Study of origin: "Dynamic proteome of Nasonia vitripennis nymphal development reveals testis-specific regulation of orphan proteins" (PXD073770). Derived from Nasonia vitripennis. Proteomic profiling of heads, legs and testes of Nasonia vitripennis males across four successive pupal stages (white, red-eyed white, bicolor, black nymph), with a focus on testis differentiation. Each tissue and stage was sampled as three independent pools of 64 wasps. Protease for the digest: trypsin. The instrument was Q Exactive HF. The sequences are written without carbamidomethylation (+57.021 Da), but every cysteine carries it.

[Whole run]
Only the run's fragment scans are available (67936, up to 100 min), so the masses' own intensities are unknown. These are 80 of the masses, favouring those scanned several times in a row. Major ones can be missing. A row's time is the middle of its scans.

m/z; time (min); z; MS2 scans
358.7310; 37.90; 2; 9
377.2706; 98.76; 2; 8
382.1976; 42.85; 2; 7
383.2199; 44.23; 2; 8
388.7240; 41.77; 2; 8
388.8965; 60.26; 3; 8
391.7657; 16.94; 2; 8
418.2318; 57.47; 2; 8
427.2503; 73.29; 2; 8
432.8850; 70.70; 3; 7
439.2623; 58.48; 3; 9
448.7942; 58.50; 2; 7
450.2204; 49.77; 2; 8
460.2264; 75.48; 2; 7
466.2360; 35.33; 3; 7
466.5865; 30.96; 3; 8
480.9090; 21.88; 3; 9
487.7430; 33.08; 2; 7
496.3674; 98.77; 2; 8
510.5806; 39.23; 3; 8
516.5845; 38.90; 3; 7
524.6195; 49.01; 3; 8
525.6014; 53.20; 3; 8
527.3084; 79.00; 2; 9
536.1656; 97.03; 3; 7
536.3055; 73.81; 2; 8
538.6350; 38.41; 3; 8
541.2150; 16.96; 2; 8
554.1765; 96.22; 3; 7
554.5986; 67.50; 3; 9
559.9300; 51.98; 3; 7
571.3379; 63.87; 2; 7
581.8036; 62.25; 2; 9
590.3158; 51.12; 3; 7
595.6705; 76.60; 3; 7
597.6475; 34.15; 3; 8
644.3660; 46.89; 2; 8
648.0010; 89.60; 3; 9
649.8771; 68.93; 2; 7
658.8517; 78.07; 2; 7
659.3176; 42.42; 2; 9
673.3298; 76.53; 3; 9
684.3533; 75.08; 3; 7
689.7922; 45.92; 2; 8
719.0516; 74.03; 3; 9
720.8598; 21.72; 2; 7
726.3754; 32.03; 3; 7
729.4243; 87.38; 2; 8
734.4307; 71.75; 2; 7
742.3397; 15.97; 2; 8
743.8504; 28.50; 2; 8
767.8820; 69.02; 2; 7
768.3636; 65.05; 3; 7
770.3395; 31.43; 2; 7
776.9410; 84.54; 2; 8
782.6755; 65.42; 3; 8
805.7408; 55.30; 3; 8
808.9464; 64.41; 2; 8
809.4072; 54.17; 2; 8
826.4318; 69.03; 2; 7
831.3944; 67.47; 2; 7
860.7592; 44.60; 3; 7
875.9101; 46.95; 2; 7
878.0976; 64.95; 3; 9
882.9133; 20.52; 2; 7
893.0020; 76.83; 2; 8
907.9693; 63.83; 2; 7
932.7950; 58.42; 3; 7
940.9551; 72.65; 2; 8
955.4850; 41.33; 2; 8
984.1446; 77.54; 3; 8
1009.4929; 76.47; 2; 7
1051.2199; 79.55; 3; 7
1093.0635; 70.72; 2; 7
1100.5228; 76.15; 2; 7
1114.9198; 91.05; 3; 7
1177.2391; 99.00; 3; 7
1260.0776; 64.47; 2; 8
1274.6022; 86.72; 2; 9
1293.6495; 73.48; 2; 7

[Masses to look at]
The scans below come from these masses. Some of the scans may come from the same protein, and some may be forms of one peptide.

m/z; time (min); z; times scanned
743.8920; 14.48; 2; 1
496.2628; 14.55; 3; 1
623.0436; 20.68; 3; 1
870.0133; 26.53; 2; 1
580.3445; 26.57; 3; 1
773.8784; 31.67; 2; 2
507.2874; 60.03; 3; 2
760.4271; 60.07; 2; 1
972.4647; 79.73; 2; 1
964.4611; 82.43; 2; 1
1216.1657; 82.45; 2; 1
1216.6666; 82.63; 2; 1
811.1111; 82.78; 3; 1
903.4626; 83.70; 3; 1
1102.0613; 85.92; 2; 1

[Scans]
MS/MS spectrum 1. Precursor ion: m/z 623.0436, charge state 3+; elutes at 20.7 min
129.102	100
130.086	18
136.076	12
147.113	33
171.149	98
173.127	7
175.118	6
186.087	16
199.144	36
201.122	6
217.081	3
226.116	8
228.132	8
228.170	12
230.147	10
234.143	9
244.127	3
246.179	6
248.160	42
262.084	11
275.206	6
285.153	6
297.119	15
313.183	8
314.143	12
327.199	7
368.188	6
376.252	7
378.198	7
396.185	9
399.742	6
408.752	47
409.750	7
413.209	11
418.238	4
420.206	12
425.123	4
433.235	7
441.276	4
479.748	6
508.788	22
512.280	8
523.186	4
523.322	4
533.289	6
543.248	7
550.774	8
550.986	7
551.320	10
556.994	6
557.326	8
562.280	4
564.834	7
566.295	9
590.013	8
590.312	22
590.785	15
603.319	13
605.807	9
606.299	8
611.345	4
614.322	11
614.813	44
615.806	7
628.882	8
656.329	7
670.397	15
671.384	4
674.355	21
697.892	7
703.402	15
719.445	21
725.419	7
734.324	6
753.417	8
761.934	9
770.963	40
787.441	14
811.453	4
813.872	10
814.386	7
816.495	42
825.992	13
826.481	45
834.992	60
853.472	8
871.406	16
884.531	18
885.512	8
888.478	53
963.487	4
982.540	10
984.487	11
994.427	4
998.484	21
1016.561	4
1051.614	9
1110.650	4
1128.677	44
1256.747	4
Assigned peaks:
| m/z | ion |
|---|---|
| 147.113 | y1 |
| 275.206 | y2 |
| 376.252 | y3 |
| 523.322 | y4 |
| 719.445 | y6 |
| 816.495 | y7 |
| 408.752 | y7++ |
| 1128.677 | y10 |
| 564.834 | y10++ |
| 628.882 | y11++ |
| 770.963 | y14++ |
| 834.992 | y15++ |
| 556.994 | y15+++ |
| 884.531 | y16++ |
| 199.144 | b2 |
| 327.199 | b3 |
| 512.280 | b5 |
| 611.345 | b6 |
| 1051.614 | b10 |
| 129.102 | y1-H2O |
| 130.086 | y1-NH3 |
| 399.742 | y7-H2O++ |
| 1110.650 | y10-H2O |
| 825.992 | y15-H2O++ |
| 826.481 | y15-NH3++ |
| 409.750 | b8-H2O++ |
| 171.149 | a2 |
| 186.087 | internal QG |
| 228.132 | internal VQ |
| 228.170 | internal VK |
| 230.147 | internal TK |
| 285.153 | internal VQG |
| 313.183 | internal KPS |
| 314.143 | internal QGQ |
| 557.326 | y15+++ isotope |
Ranking:
1) VVQGQVKPSKPPVFTKK (confident)

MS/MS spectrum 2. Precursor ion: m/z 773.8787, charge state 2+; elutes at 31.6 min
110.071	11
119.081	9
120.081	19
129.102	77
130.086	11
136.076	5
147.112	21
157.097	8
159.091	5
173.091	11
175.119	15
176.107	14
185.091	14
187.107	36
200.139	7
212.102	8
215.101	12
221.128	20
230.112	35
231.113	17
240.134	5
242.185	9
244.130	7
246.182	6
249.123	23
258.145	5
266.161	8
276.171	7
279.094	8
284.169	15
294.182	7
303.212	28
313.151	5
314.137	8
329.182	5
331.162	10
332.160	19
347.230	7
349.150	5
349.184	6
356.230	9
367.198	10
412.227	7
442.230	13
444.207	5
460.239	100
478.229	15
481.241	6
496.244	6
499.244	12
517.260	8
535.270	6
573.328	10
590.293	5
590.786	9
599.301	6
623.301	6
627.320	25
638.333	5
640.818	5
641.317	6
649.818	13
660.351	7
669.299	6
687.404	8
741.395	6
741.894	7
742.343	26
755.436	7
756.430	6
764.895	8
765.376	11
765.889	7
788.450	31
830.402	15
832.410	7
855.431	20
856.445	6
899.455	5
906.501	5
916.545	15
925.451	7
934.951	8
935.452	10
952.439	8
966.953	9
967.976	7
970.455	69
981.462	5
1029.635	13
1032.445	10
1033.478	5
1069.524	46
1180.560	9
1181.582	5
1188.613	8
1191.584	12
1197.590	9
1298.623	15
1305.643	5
Assigned peaks:
| m/z | ion |
|---|---|
| 147.112 | y1 |
| 284.169 | y2 |
| 412.227 | y3 |
| 627.320 | y5 |
| 742.343 | y6 |
| 855.431 | y7 |
| 970.455 | y8 |
| 1069.524 | y9 |
| 535.270 | y9++ |
| 1197.590 | y10 |
| 599.301 | y10++ |
| 1298.623 | y11 |
| 649.818 | y11++ |
| 249.123 | b2 |
| 478.229 | b4 |
| 129.102 | y1-H2O |
| 130.086 | y1-NH3 |
| 266.161 | y2-H2O |
| 952.439 | y8-H2O |
| 1180.560 | y10-NH3 |
| 590.293 | y10-H2O++ |
| 590.786 | y10-NH3++ |
| 640.818 | y11-H2O++ |
| 231.113 | b2-H2O |
| 332.160 | b3-H2O |
| 221.128 | a2 |
| 313.151 | internal TTQ-H2O |
| 329.182 | internal TQV |
| 331.162 | internal TTQ |
| 444.207 | internal TQVD |
| 110.071 | H immonium |
| 120.081 | F immonium |
| 641.317 | y11-H2O++ isotope |
Ranking:
1) FTTQVDIDSQQHK (confident)

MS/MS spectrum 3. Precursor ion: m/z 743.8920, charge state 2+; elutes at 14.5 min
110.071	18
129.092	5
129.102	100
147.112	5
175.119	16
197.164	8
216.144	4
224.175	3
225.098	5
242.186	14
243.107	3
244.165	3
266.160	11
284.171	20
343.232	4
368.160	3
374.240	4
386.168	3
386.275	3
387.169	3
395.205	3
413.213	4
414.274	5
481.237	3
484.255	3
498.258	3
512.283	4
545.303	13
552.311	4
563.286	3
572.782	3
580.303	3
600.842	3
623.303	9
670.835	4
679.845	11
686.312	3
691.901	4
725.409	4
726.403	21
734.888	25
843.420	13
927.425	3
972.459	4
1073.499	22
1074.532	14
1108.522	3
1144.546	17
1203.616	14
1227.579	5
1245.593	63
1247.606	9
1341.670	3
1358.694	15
Assigned peaks:
| m/z | ion |
|---|---|
| 147.112 | y1 |
| 284.171 | y2 |
| 413.213 | y3 |
| 512.283 | y4 |
| 843.420 | y7 |
| 972.459 | y8 |
| 1073.499 | y9 |
| 1144.546 | y10 |
| 572.782 | y10++ |
| 1245.593 | y11 |
| 623.303 | y11++ |
| 1358.694 | y12 |
| 679.845 | y12++ |
| 242.186 | b2 |
| 343.232 | b3 |
| 414.274 | b4 |
| 1203.616 | b11 |
| 670.835 | b12++ |
| 129.102 | y1-H2O |
| 266.160 | y2-H2O |
| 395.205 | y3-H2O |
| 1227.579 | y11-H2O |
| 1341.670 | y12-NH3 |
| 224.175 | b2-H2O |
| 386.275 | a4 |
| 734.888 | parent-H2O++ |
| 110.071 | H immonium |
Ranking:
1) KITATETTEVEHK (confident)

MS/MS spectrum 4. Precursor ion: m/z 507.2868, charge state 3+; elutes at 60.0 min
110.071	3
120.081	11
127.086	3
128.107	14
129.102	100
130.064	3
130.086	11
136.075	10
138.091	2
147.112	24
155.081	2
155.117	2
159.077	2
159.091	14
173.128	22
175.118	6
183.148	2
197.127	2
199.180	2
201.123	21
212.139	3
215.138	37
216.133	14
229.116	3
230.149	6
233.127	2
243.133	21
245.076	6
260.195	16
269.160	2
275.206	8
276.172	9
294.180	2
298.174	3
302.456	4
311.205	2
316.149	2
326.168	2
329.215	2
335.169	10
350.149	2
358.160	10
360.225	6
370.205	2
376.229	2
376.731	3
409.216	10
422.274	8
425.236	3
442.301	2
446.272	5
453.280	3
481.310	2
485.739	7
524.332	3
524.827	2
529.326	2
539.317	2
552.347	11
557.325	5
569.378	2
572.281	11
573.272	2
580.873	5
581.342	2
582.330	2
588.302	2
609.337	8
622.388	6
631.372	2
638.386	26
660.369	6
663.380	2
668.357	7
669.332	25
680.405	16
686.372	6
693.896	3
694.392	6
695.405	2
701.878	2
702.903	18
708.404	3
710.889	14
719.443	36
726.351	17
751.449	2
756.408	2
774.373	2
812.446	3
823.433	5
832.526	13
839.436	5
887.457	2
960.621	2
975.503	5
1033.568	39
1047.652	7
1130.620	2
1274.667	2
Assigned peaks:
| m/z | ion |
|---|---|
| 147.112 | y1 |
| 260.195 | y2 |
| 446.272 | y3 |
| 609.337 | y4 |
| 708.404 | y5 |
| 823.433 | y6 |
| 1033.568 | y8 |
| 581.342 | y9++ |
| 660.369 | y11++ |
| 710.889 | y12++ |
| 201.123 | b2 |
| 812.446 | b8 |
| 129.102 | y1-H2O |
| 130.086 | y1-NH3 |
| 701.878 | y12-H2O++ |
| 680.405 | b7-NH3 |
| 173.128 | a2 |
| 230.149 | a3 |
| 326.168 | internal PID |
| 425.236 | internal PIDV |
| 588.302 | internal PIDVY |
| 774.373 | internal PIDVYW |
| 136.075 | Y immonium |
| 159.091 | W immonium |
Ranking:
1) VTGTKPIDVYWLK (confident)
Likely interfering peptide: IEDLSKLPSIFKK, charge 3, m/z 506.64; its peaks: b2 243.133, y2 275.206, b3 358.160, y3 422.274, y5 622.388, b6 686.372, y6 719.443, y7 832.526, y8 960.621, y9 1047.652

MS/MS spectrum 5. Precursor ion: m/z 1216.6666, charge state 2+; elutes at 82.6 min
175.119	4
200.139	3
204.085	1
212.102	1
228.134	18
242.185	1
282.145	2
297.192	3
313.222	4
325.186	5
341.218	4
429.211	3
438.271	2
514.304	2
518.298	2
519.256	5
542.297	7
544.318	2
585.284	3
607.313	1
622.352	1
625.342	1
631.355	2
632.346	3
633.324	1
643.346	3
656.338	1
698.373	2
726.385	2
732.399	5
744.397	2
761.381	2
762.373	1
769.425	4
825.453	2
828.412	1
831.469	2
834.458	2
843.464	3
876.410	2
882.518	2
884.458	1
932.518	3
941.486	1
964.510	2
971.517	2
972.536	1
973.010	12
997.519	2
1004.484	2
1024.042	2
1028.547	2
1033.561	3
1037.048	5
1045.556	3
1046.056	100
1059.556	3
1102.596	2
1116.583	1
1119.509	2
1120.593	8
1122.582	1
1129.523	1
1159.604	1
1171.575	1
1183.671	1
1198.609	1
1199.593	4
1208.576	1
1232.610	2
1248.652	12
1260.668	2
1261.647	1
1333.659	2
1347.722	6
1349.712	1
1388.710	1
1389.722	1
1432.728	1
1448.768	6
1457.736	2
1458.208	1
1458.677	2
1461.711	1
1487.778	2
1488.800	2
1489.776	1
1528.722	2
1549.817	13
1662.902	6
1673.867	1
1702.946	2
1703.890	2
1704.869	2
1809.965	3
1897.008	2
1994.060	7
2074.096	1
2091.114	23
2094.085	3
Assigned peaks:
| m/z | ion |
|---|---|
| 175.119 | y1 |
| 544.318 | y5 |
| 631.355 | y6 |
| 732.399 | y7 |
| 831.469 | y8 |
| 932.518 | y9 |
| 1033.561 | y10 |
| 1120.593 | y11 |
| 1248.652 | y12 |
| 1347.722 | y13 |
| 1448.768 | y14 |
| 1549.817 | y15 |
| 1662.902 | y16 |
| 1809.965 | y17 |
| 1897.008 | y18 |
| 1994.060 | y19 |
| 2091.114 | y20 |
| 1046.056 | y20++ |
| 1102.596 | y21++ |
| 228.134 | b3 |
| 341.218 | b4 |
| 438.271 | b5 |
| 622.352 | b7 |
| 769.425 | b8 |
| 1183.671 | b12 |
| 2074.096 | y20-NH3 |
| 1037.048 | y20-H2O++ |
| 200.139 | a3 |
| 313.222 | a4 |
| 282.145 | internal PPS |
| 429.211 | internal PPSF |
| 542.297 | internal PPSFI |
| 643.346 | internal PPSFIT |
Ranking:
1) GGIIPPSFITTVQSTTVTSGQLAR via the M+1 peak (confident)

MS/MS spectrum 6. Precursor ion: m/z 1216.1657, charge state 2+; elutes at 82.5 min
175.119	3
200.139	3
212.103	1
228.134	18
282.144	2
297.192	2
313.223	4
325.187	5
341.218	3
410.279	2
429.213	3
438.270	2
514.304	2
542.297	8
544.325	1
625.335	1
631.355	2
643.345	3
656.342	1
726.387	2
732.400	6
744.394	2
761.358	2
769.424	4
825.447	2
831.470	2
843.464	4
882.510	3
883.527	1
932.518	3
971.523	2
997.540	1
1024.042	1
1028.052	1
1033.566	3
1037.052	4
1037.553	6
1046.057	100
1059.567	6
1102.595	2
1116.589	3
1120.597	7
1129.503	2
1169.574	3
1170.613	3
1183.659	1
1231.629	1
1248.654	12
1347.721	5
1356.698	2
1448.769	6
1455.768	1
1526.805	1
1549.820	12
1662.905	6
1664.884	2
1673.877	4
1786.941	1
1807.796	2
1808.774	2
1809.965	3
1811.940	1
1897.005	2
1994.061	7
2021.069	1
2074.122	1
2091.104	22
Assigned peaks:
| m/z | ion |
|---|---|
| 175.119 | y1 |
| 544.325 | y5 |
| 631.355 | y6 |
| 732.400 | y7 |
| 831.470 | y8 |
| 932.518 | y9 |
| 1033.566 | y10 |
| 1120.597 | y11 |
| 1248.654 | y12 |
| 1347.721 | y13 |
| 1448.769 | y14 |
| 1549.820 | y15 |
| 1662.905 | y16 |
| 1809.965 | y17 |
| 1897.005 | y18 |
| 1994.061 | y19 |
| 997.540 | y19++ |
| 2091.104 | y20 |
| 1046.057 | y20++ |
| 1102.595 | y21++ |
| 228.134 | b3 |
| 341.218 | b4 |
| 438.270 | b5 |
| 769.424 | b8 |
| 882.510 | b9 |
| 1183.659 | b12 |
| 1231.629 | y12-NH3 |
| 1037.052 | y20-H2O++ |
| 1037.553 | y20-NH3++ |
| 200.139 | a3 |
| 313.223 | a4 |
| 410.279 | a5 |
| 282.144 | internal PPS |
| 429.213 | internal PPSF |
| 542.297 | internal PPSFI |
| 643.345 | internal PPSFIT |
Ranking:
1) GGIIPPSFITTVQSTTVTSGQLAR (confident)

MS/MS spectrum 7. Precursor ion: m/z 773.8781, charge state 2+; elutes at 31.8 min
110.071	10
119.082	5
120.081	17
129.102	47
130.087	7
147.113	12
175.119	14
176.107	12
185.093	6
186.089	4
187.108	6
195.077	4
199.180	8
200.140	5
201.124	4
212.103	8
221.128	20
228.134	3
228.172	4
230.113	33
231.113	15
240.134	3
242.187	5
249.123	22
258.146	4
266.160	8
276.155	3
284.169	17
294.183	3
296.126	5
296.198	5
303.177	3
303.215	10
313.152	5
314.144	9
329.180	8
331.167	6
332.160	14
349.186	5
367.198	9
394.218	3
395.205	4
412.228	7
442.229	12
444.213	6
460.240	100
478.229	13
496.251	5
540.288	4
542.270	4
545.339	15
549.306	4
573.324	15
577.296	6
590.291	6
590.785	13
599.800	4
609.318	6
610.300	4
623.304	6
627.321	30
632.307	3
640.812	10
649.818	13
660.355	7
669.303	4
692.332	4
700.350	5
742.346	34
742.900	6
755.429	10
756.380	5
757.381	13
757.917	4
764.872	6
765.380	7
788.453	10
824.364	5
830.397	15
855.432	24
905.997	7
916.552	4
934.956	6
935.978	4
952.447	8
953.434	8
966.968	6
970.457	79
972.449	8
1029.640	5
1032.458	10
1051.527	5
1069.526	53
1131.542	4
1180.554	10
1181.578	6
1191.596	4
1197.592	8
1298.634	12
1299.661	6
Same precursor as scan 2 and at about the same time. Recurring here: that scan's y5, y6, y7, y8, y9, y10, y11 and y11++.
Assigned peaks:
| m/z | ion |
|---|---|
| 147.113 | y1 |
| 284.169 | y2 |
| 412.228 | y3 |
| 540.288 | y4 |
| 627.321 | y5 |
| 742.346 | y6 |
| 855.432 | y7 |
| 970.457 | y8 |
| 1069.526 | y9 |
| 1197.592 | y10 |
| 1298.634 | y11 |
| 649.818 | y11++ |
| 700.350 | y12++ |
| 249.123 | b2 |
| 478.229 | b4 |
| 577.296 | b5 |
| 692.332 | b6 |
| 129.102 | y1-H2O |
| 130.087 | y1-NH3 |
| 266.160 | y2-H2O |
| 394.218 | y3-H2O |
| 395.205 | y3-NH3 |
| 610.300 | y5-NH3 |
| 952.447 | y8-H2O |
| 953.434 | y8-NH3 |
| 1051.527 | y9-H2O |
| 1180.554 | y10-NH3 |
| 590.291 | y10-H2O++ |
| 590.785 | y10-NH3++ |
| 640.812 | y11-H2O++ |
| 231.113 | b2-H2O |
| 332.160 | b3-H2O |
| 221.128 | a2 |
| 549.306 | a5 |
| 764.872 | parent-H2O++ |
| 200.140 | internal QV-CO |
| 212.103 | internal TQ-H2O |
| 228.134 | internal QV |
| 230.113 | internal TQ |
| 329.180 | internal TQV |
| 110.071 | H immonium |
| 120.081 | F immonium |
| 765.380 | parent-H2O++ isotope |
Ranking:
1) FTTQVDIDSQQHK (confident)

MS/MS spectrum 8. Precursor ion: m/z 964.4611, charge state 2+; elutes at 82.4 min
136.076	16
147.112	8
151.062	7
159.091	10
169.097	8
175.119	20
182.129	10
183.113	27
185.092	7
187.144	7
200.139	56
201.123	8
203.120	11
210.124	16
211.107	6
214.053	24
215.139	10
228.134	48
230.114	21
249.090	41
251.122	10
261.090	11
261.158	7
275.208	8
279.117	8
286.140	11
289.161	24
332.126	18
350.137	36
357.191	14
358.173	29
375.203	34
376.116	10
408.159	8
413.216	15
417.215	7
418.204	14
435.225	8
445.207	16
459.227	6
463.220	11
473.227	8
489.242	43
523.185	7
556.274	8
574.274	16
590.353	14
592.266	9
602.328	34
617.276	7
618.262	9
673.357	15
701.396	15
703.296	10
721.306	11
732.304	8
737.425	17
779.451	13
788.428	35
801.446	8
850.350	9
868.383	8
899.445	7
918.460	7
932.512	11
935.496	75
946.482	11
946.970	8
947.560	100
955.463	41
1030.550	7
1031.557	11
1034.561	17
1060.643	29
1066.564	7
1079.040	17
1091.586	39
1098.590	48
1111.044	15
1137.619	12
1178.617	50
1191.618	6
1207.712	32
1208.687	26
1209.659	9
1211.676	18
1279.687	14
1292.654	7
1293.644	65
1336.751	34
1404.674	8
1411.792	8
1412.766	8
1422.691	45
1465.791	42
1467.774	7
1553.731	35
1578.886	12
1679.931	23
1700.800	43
Assigned peaks:
| m/z | ion |
|---|---|
| 175.119 | y1 |
| 289.161 | y2 |
| 418.204 | y3 |
| 489.242 | y4 |
| 602.328 | y5 |
| 701.396 | y6 |
| 788.428 | y7 |
| 935.496 | y8 |
| 1034.561 | y9 |
| 1091.586 | y10 |
| 1178.617 | y11 |
| 1293.644 | y12 |
| 1422.691 | y13 |
| 1553.731 | y14 |
| 1700.800 | y15 |
| 228.134 | b2 |
| 375.203 | b3 |
| 1404.674 | y13-H2O |
| 210.124 | b2-H2O |
| 211.107 | b2-NH3 |
| 357.191 | b3-H2O |
| 358.173 | b3-NH3 |
| 617.276 | b5-H2O |
| 618.262 | b5-NH3 |
| 732.304 | b6-H2O |
| 200.139 | a2 |
| 955.463 | parent-H2O++ |
| 251.122 | internal FM-CO |
| 261.090 | internal ME |
| 279.117 | internal FM |
| 376.116 | internal MED |
| 408.159 | internal FME |
| 523.185 | internal FMED |
Ranking:
1) QVFMEDSGVFSVIAENR (confident)

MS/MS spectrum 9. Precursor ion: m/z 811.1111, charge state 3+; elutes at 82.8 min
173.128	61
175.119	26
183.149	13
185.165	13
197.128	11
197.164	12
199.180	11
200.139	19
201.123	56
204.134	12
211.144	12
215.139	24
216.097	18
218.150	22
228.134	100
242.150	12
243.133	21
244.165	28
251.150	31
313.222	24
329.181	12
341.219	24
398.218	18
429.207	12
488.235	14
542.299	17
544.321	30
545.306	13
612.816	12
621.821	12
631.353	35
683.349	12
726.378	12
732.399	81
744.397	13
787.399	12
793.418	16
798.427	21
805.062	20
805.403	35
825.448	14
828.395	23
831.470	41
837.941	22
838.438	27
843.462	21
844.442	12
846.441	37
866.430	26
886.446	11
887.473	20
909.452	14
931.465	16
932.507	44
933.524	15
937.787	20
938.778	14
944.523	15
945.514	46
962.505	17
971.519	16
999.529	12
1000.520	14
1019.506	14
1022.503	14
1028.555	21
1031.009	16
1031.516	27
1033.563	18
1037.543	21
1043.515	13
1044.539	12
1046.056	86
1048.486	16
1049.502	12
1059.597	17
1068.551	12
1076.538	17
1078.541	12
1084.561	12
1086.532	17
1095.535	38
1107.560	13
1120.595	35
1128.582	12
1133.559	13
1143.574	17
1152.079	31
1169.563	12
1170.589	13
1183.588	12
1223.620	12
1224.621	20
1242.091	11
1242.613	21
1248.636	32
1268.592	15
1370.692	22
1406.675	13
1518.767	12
Same neutral mass as scan 6, in a different charge state and at about the same time. Shared peaks include that scan's y5, y6, y7, y8, y9, y10, y11 and y20++.
Assigned peaks:
| m/z | ion |
|---|---|
| 175.119 | y1 |
| 544.321 | y5 |
| 631.353 | y6 |
| 732.399 | y7 |
| 831.470 | y8 |
| 932.507 | y9 |
| 1033.563 | y10 |
| 1120.595 | y11 |
| 1046.056 | y20++ |
| 228.134 | b3 |
| 341.219 | b4 |
| 1037.543 | y20-NH3++ |
| 200.139 | a3 |
| 313.222 | a4 |
| 329.181 | internal TVQ |
| 542.299 | internal PPSFI |
Ranking:
1) GGIIPPSFITTVQSTTVTSGQLAR (probable)

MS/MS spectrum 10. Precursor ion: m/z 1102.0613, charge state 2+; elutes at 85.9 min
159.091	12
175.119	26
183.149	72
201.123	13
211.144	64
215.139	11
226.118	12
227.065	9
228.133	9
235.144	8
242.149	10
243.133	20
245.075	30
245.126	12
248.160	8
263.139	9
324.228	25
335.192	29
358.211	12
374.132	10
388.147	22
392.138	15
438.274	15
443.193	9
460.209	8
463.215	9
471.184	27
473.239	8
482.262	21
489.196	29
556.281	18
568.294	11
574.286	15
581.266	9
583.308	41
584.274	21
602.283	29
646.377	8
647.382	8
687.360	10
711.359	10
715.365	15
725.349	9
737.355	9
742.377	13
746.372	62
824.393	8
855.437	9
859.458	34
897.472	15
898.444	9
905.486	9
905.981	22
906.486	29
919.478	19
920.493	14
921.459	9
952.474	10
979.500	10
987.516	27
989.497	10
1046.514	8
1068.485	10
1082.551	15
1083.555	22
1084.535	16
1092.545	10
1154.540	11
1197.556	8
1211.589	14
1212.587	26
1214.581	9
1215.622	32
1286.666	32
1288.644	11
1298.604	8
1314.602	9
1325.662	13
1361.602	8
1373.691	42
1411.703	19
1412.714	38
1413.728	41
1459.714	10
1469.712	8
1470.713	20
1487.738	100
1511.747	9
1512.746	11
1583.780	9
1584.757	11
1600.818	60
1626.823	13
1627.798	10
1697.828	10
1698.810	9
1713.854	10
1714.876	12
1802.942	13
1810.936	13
Assigned peaks:
| m/z | ion |
|---|---|
| 248.160 | y2 |
| 335.192 | y3 |
| 482.262 | y4 |
| 583.308 | y5 |
| 746.372 | y6 |
| 859.458 | y7 |
| 987.516 | y8 |
| 1215.622 | y10 |
| 1286.666 | y11 |
| 1373.691 | y12 |
| 687.360 | y12++ |
| 1487.738 | y13 |
| 1600.818 | y14 |
| 1810.936 | y16 |
| 905.981 | y16++ |
| 979.500 | y17++ |
| 245.075 | b2 |
| 392.138 | b3 |
| 489.196 | b4 |
| 602.283 | b5 |
| 715.365 | b6 |
| 1083.555 | y9-NH3 |
| 1469.712 | y13-H2O |
| 1470.713 | y13-NH3 |
| 1583.780 | y14-NH3 |
| 897.472 | y16-NH3++ |
| 227.065 | b2-H2O |
| 374.132 | b3-H2O |
| 471.184 | b4-H2O |
| 584.274 | b5-H2O |
| 898.444 | b8-H2O |
| 574.286 | a5 |
| 1092.545 | parent-H2O++ |
| 183.149 | internal PI-CO |
| 211.144 | internal PI |
| 228.133 | internal IN |
| 242.149 | internal LQ |
| 245.126 | internal FP |
| 324.228 | internal PII |
| 358.211 | internal FPI |
| 388.147 | internal NSAD |
| 473.239 | internal DFPI |
| 906.486 | y16++ isotope |
Ranking:
1) EDFPIINSADLQIYTFSTK via the M+1 peak (confident)

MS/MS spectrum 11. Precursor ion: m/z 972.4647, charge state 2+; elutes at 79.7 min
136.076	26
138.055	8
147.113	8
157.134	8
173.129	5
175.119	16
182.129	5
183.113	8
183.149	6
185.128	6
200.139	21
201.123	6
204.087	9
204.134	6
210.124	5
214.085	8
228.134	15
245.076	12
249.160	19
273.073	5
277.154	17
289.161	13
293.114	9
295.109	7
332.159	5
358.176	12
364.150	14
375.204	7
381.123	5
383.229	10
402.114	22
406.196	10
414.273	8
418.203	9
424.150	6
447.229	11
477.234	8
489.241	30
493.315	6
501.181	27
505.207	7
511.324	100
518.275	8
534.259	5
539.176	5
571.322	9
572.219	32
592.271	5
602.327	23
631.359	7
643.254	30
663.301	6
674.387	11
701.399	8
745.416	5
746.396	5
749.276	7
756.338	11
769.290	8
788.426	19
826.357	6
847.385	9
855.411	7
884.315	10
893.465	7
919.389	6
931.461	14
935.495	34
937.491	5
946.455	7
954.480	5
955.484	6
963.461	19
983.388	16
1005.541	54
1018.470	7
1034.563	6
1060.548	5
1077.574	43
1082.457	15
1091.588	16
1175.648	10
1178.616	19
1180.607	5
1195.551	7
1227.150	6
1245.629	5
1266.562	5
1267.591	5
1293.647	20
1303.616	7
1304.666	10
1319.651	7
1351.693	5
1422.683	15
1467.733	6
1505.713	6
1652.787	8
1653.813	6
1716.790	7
Relative to scan 8, the neutral mass is about 16.01 Da heavier. Recurring here: that scan's y6, y7, y8, y9, y10, y11, y12 and y13. Shifted by that mass: scan 8's y15 to 1716.790.
Assigned peaks:
| m/z | ion |
|---|---|
| 175.119 | y1 |
| 289.161 | y2 |
| 418.203 | y3 |
| 489.241 | y4 |
| 602.327 | y5 |
| 701.399 | y6 |
| 788.426 | y7 |
| 935.495 | y8 |
| 1034.563 | y9 |
| 1091.588 | y10 |
| 1178.616 | y11 |
| 1293.647 | y12 |
| 1422.683 | y13 |
| 1716.790 | y15 |
| 228.134 | b2 |
| 375.204 | b3 |
| 1652.787 | y15-CH4SO |
| 210.124 | b2-H2O |
| 358.176 | b3-NH3 |
| 505.207 | b4-NH3 |
| 749.276 | b6-NH3 |
| 200.139 | a2 |
| 963.461 | parent-H2O++ |
| 424.150 | internal FM(+15.99)E |
Ranking:
1) QVFM(+15.99)EDSGVFSVIAENR (confident)

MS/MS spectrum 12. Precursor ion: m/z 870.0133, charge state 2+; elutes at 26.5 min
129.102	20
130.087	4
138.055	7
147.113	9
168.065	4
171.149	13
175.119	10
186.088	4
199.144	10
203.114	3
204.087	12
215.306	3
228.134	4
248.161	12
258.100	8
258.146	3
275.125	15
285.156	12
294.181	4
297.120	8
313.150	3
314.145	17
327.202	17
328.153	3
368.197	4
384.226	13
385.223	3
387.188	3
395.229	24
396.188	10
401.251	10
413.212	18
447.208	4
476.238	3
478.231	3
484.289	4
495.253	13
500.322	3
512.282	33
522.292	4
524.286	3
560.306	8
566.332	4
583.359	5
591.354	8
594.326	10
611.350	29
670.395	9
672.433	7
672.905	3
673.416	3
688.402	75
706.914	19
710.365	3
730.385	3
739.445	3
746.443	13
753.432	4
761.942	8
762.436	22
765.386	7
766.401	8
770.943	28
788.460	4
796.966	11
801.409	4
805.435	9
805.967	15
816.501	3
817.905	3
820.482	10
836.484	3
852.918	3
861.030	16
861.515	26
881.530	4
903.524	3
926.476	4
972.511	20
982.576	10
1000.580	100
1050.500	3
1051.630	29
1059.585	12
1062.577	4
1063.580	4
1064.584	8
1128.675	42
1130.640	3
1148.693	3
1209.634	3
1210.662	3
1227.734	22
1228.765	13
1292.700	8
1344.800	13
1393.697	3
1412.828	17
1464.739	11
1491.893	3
Compared with scan 1, this peptide measures about 128.10 Da lighter. Shared peaks include that scan's b2, b3, b5, b6, b10 and y1. Moved by the same mass: scan 1's y3 to 248.161 (y2 here), y4 to 395.229 (y3 here), y6 to 591.354 (y5 here), y7 to 688.402 (y6 here), y10 to 1000.580 (y9 here).
Assigned peaks:
| m/z | ion |
|---|---|
| 147.113 | y1 |
| 248.161 | y2 |
| 395.229 | y3 |
| 591.354 | y5 |
| 688.402 | y6 |
| 816.501 | y7 |
| 903.524 | y8 |
| 1000.580 | y9 |
| 1128.675 | y10 |
| 1227.734 | y11 |
| 1412.828 | y13 |
| 706.914 | y13++ |
| 770.943 | y14++ |
| 820.482 | y15++ |
| 199.144 | b2 |
| 327.202 | b3 |
| 384.226 | b4 |
| 512.282 | b5 |
| 611.350 | b6 |
| 739.445 | b7 |
| 836.484 | b8 |
| 1051.630 | b10 |
| 1148.693 | b11 |
| 1344.800 | b13 |
| 672.905 | b13++ |
| 1491.893 | b14 |
| 746.443 | b14++ |
| 796.966 | b15++ |
| 129.102 | y1-H2O |
| 130.087 | y1-NH3 |
| 670.395 | y6-H2O |
| 982.576 | y9-H2O |
| 761.942 | y14-H2O++ |
| 762.436 | y14-NH3++ |
| 495.253 | b5-NH3 |
| 594.326 | b6-NH3 |
| 566.332 | b11-NH3++ |
| 788.460 | b15-NH3++ |
| 171.149 | a2 |
| 484.289 | a5 |
| 583.359 | a6 |
| 861.515 | parent-NH3++ |
| 186.088 | internal QG |
| 228.134 | internal VQ |
| 285.156 | internal VQG |
| 294.181 | internal PPV |
| 314.145 | internal QGQ |
| 413.212 | internal VQGQ |
Ranking:
1) VVQGQVKPSKPPVFTK (confident)

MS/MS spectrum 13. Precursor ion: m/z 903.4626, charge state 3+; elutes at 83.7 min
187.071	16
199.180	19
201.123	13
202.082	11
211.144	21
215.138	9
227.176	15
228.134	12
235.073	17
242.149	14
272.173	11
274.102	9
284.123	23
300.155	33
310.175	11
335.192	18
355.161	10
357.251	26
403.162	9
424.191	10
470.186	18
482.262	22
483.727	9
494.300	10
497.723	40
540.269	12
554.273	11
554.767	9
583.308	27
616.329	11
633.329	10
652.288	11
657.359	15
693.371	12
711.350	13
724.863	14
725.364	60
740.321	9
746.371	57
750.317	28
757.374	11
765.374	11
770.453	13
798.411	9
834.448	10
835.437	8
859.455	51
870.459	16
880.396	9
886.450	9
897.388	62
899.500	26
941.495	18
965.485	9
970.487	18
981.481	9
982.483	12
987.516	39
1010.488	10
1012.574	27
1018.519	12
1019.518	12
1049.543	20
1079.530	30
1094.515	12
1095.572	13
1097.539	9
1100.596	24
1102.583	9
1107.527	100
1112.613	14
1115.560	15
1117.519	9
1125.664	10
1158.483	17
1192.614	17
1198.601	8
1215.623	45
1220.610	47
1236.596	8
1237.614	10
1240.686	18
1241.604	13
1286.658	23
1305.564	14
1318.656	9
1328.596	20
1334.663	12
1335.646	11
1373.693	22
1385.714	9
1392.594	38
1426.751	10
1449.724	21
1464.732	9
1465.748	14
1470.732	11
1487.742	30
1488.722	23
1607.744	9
Assigned peaks:
| m/z | ion |
|---|---|
| 335.192 | y3 |
| 482.262 | y4 |
| 583.308 | y5 |
| 746.371 | y6 |
| 859.455 | y7 |
| 987.516 | y8 |
| 1100.596 | y9 |
| 1215.623 | y10 |
| 1286.658 | y11 |
| 1373.693 | y12 |
| 1487.742 | y13 |
| 750.317 | b5 |
| 897.388 | b6 |
| 497.723 | b7++ |
| 1107.527 | b8 |
| 554.273 | b8++ |
| 1220.610 | b9 |
| 1334.663 | b10 |
| 711.350 | b11++ |
| 1607.744 | b13 |
| 981.481 | b16++ |
| 970.487 | y8-NH3 |
| 1198.601 | y10-NH3 |
| 1079.530 | a8 |
| 1192.614 | a9 |
| 274.102 | internal SAD |
| 300.155 | internal ADL |
Ranking:
1) WYREDFPIINSADLQIYTFSTK via the M+1 peak (probable)

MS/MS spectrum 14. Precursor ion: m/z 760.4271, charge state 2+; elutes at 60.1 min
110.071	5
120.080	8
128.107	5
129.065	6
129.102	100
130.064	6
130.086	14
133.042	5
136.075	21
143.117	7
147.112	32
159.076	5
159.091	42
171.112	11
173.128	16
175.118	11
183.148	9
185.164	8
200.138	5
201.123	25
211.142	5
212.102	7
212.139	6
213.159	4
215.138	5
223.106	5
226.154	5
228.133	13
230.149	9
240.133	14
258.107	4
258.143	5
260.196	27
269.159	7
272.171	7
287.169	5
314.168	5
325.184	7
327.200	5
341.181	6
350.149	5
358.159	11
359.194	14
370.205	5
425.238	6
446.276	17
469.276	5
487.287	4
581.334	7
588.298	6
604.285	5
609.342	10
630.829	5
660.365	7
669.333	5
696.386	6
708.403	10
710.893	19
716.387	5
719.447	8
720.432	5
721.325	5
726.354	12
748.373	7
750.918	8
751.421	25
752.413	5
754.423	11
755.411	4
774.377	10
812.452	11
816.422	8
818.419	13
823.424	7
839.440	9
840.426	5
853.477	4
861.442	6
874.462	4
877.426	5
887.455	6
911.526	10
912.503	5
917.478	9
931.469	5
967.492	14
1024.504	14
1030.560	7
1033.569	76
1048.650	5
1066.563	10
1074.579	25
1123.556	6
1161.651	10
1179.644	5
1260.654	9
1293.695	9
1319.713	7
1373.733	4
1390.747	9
The same neutral mass as scan 4, in a different charge state and at about the same time. The peaks in common include scan 4's y3, y4, y5, y6, y8, y9++, y11++ and y12++.
Assigned peaks:
| m/z | ion |
|---|---|
| 147.112 | y1 |
| 260.196 | y2 |
| 446.276 | y3 |
| 609.342 | y4 |
| 708.403 | y5 |
| 823.424 | y6 |
| 1033.569 | y8 |
| 1161.651 | y9 |
| 581.334 | y9++ |
| 1319.713 | y11 |
| 660.365 | y11++ |
| 710.893 | y12++ |
| 201.123 | b2 |
| 258.143 | b3 |
| 359.194 | b4 |
| 487.287 | b5 |
| 812.452 | b8 |
| 911.526 | b9 |
| 1074.579 | b10 |
| 1260.654 | b11 |
| 630.829 | b11++ |
| 1373.733 | b12 |
| 129.102 | y1-H2O |
| 130.086 | y1-NH3 |
| 240.133 | b3-H2O |
| 341.181 | b4-H2O |
| 469.276 | b5-H2O |
| 173.128 | a2 |
| 230.149 | a3 |
| 751.421 | parent-H2O++ |
| 159.076 | internal TG |
| 183.148 | internal PI-CO |
| 211.142 | internal PI |
| 226.154 | internal KP |
| 269.159 | internal GTK-H2O |
| 287.169 | internal GTK |
| 327.200 | internal TKP |
| 350.149 | internal YW |
| 425.238 | internal PIDV |
| 588.298 | internal PIDVY |
| 774.377 | internal PIDVYW |
| 136.075 | Y immonium |
| 159.091 | W immonium |
Ranking:
1) VTGTKPIDVYWLK (confident)

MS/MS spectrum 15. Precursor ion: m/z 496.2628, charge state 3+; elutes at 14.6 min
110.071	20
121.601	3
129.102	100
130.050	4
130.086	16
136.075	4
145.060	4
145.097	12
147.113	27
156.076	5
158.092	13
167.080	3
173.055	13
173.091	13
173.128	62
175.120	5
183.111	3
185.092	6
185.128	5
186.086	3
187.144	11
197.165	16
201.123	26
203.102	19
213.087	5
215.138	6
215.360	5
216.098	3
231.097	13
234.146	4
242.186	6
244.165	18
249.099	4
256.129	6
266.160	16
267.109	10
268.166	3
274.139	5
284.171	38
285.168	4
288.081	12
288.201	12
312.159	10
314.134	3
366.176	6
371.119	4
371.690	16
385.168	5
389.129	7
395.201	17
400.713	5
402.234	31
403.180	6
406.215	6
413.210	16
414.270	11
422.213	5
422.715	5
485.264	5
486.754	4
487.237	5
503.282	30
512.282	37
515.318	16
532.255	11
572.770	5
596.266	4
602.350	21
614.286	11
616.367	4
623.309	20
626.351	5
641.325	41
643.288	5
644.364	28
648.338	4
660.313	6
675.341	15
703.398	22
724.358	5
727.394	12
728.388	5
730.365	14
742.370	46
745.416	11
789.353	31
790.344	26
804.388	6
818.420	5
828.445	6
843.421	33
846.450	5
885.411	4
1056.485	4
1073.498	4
Same neutral mass as scan 3, in a different charge state and at about the same time. Recurring here: scan 3's b4, y1, y2, y3, y4, y7, y9 and y10++.
Assigned peaks:
| m/z | ion |
|---|---|
| 147.113 | y1 |
| 284.171 | y2 |
| 413.210 | y3 |
| 512.282 | y4 |
| 641.325 | y5 |
| 742.370 | y6 |
| 371.690 | y6++ |
| 843.421 | y7 |
| 422.213 | y7++ |
| 1073.498 | y9 |
| 572.770 | y10++ |
| 242.186 | b2 |
| 414.270 | b4 |
| 515.318 | b5 |
| 644.364 | b6 |
| 745.416 | b7 |
| 846.450 | b8 |
| 129.102 | y1-H2O |
| 130.086 | y1-NH3 |
| 266.160 | y2-H2O |
| 395.201 | y3-H2O |
| 312.159 | y5-H2O++ |
| 724.358 | y6-H2O |
| 1056.485 | y9-NH3 |
| 626.351 | b6-H2O |
| 727.394 | b7-H2O |
| 728.388 | b7-NH3 |
| 828.445 | b8-H2O |
| 616.367 | a6 |
| 256.129 | internal TAT-H2O |
| 274.139 | internal TAT |
| 366.176 | internal VEH |
| 403.180 | internal TATE |
| 110.071 | H immonium |
| 422.715 | y7++ isotope |
Ranking:
1) KITATETTEVEHK (confident)
Likely interfering peptide: DGDTVTPGTK, charge 2, m/z 495.74; its peaks: b2 173.055, b3 288.081, b4 389.129, y4 402.234, y5 503.282, y6 602.350, y7 703.398, y8 818.420

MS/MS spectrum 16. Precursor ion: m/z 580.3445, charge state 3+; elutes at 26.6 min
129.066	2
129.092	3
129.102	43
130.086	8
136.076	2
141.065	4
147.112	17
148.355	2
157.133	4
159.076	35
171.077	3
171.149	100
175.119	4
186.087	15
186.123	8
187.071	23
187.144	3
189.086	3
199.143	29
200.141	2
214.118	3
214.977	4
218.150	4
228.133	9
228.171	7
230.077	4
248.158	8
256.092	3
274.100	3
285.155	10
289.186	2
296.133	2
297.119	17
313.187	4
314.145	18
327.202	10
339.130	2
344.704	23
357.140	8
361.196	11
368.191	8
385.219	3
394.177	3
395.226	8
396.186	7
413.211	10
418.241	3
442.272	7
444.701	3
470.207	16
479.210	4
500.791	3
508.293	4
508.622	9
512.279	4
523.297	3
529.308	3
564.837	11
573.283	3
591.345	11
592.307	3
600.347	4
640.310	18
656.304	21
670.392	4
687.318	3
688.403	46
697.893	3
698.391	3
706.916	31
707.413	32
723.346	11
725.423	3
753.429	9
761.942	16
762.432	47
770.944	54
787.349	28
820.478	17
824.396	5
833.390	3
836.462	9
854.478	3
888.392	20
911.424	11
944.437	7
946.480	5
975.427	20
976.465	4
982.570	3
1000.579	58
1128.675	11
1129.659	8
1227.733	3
The same neutral mass as scan 12, at another charge and at about the same time. Shared peaks include that scan's y5, y6, y9, y10, y11, y13++, y14++ and y15++.
Assigned peaks:
| m/z | ion |
|---|---|
| 147.112 | y1 |
| 248.158 | y2 |
| 395.226 | y3 |
| 591.345 | y5 |
| 688.403 | y6 |
| 344.704 | y6++ |
| 1000.579 | y9 |
| 500.791 | y9++ |
| 1128.675 | y10 |
| 564.837 | y10++ |
| 1227.733 | y11 |
| 706.916 | y13++ |
| 770.944 | y14++ |
| 820.478 | y15++ |
| 199.143 | b2 |
| 327.202 | b3 |
| 512.279 | b5 |
| 129.102 | y1-H2O |
| 130.086 | y1-NH3 |
| 670.392 | y6-H2O |
| 982.570 | y9-H2O |
| 698.391 | y13-NH3++ |
| 761.942 | y14-H2O++ |
| 762.432 | y14-NH3++ |
| 171.149 | a2 |
| 186.087 | internal QG |
| 200.141 | internal VQ-CO |
| 228.133 | internal VQ |
| 228.171 | internal VK |
| 285.155 | internal VQG |
| 313.187 | internal KPS |
| 314.145 | internal QGQ |
| 413.211 | internal VQGQ |
| 707.413 | y13++ isotope |
Ranking:
1) VVQGQVKPSKPPVFTK (confident)

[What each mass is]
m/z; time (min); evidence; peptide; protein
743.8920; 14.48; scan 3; KITATETTEVEHK; Titin (A0A7M7QQV0)
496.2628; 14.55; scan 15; KITATETTEVEHK; Titin (A0A7M7QQV0)
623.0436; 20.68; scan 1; VVQGQVKPSKPPVFTKK; Titin (A0A7M7QQV0)
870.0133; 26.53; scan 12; VVQGQVKPSKPPVFTK; Titin (A0A7M7QQV0)
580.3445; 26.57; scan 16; VVQGQVKPSKPPVFTK; Titin (A0A7M7QQV0)
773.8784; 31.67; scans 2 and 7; FTTQVDIDSQQHK; Titin (A0A7M7QQV0)
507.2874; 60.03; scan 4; VTGTKPIDVYWLK; Titin (A0A7M7QQV0)
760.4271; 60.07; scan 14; VTGTKPIDVYWLK; Titin (A0A7M7QQV0)
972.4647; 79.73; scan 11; QVFM(+15.99)EDSGVFSVIAENR; Titin (A0A7M7QQV0)
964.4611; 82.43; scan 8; QVFMEDSGVFSVIAENR; Titin (A0A7M7QQV0)
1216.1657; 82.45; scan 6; GGIIPPSFITTVQSTTVTSGQLAR; Titin (A0A7M7QQV0)
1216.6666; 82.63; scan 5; GGIIPPSFITTVQSTTVTSGQLAR via the M+1 peak; Titin (A0A7M7QQV0)
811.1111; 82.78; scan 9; GGIIPPSFITTVQSTTVTSGQLAR; Titin (A0A7M7QQV0)
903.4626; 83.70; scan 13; WYREDFPIINSADLQIYTFSTK via the M+1 peak; Titin (A0A7M7QQV0)
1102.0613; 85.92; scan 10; EDFPIINSADLQIYTFSTK via the M+1 peak; Titin (A0A7M7QQV0)

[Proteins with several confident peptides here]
- Scans 1, 2, 3, 4, 5, 6, 7, 8, 9, 10, 11, 12, 13, 14, 15 and 16: 9 peptides of Titin (A0A7M7QQV0). These scans cover residues 4318-4330, 4369-4381, 4388-4404, 4432-4453, 4460-4476, 4498-4521 and 4526-4538 of its 20151 residues.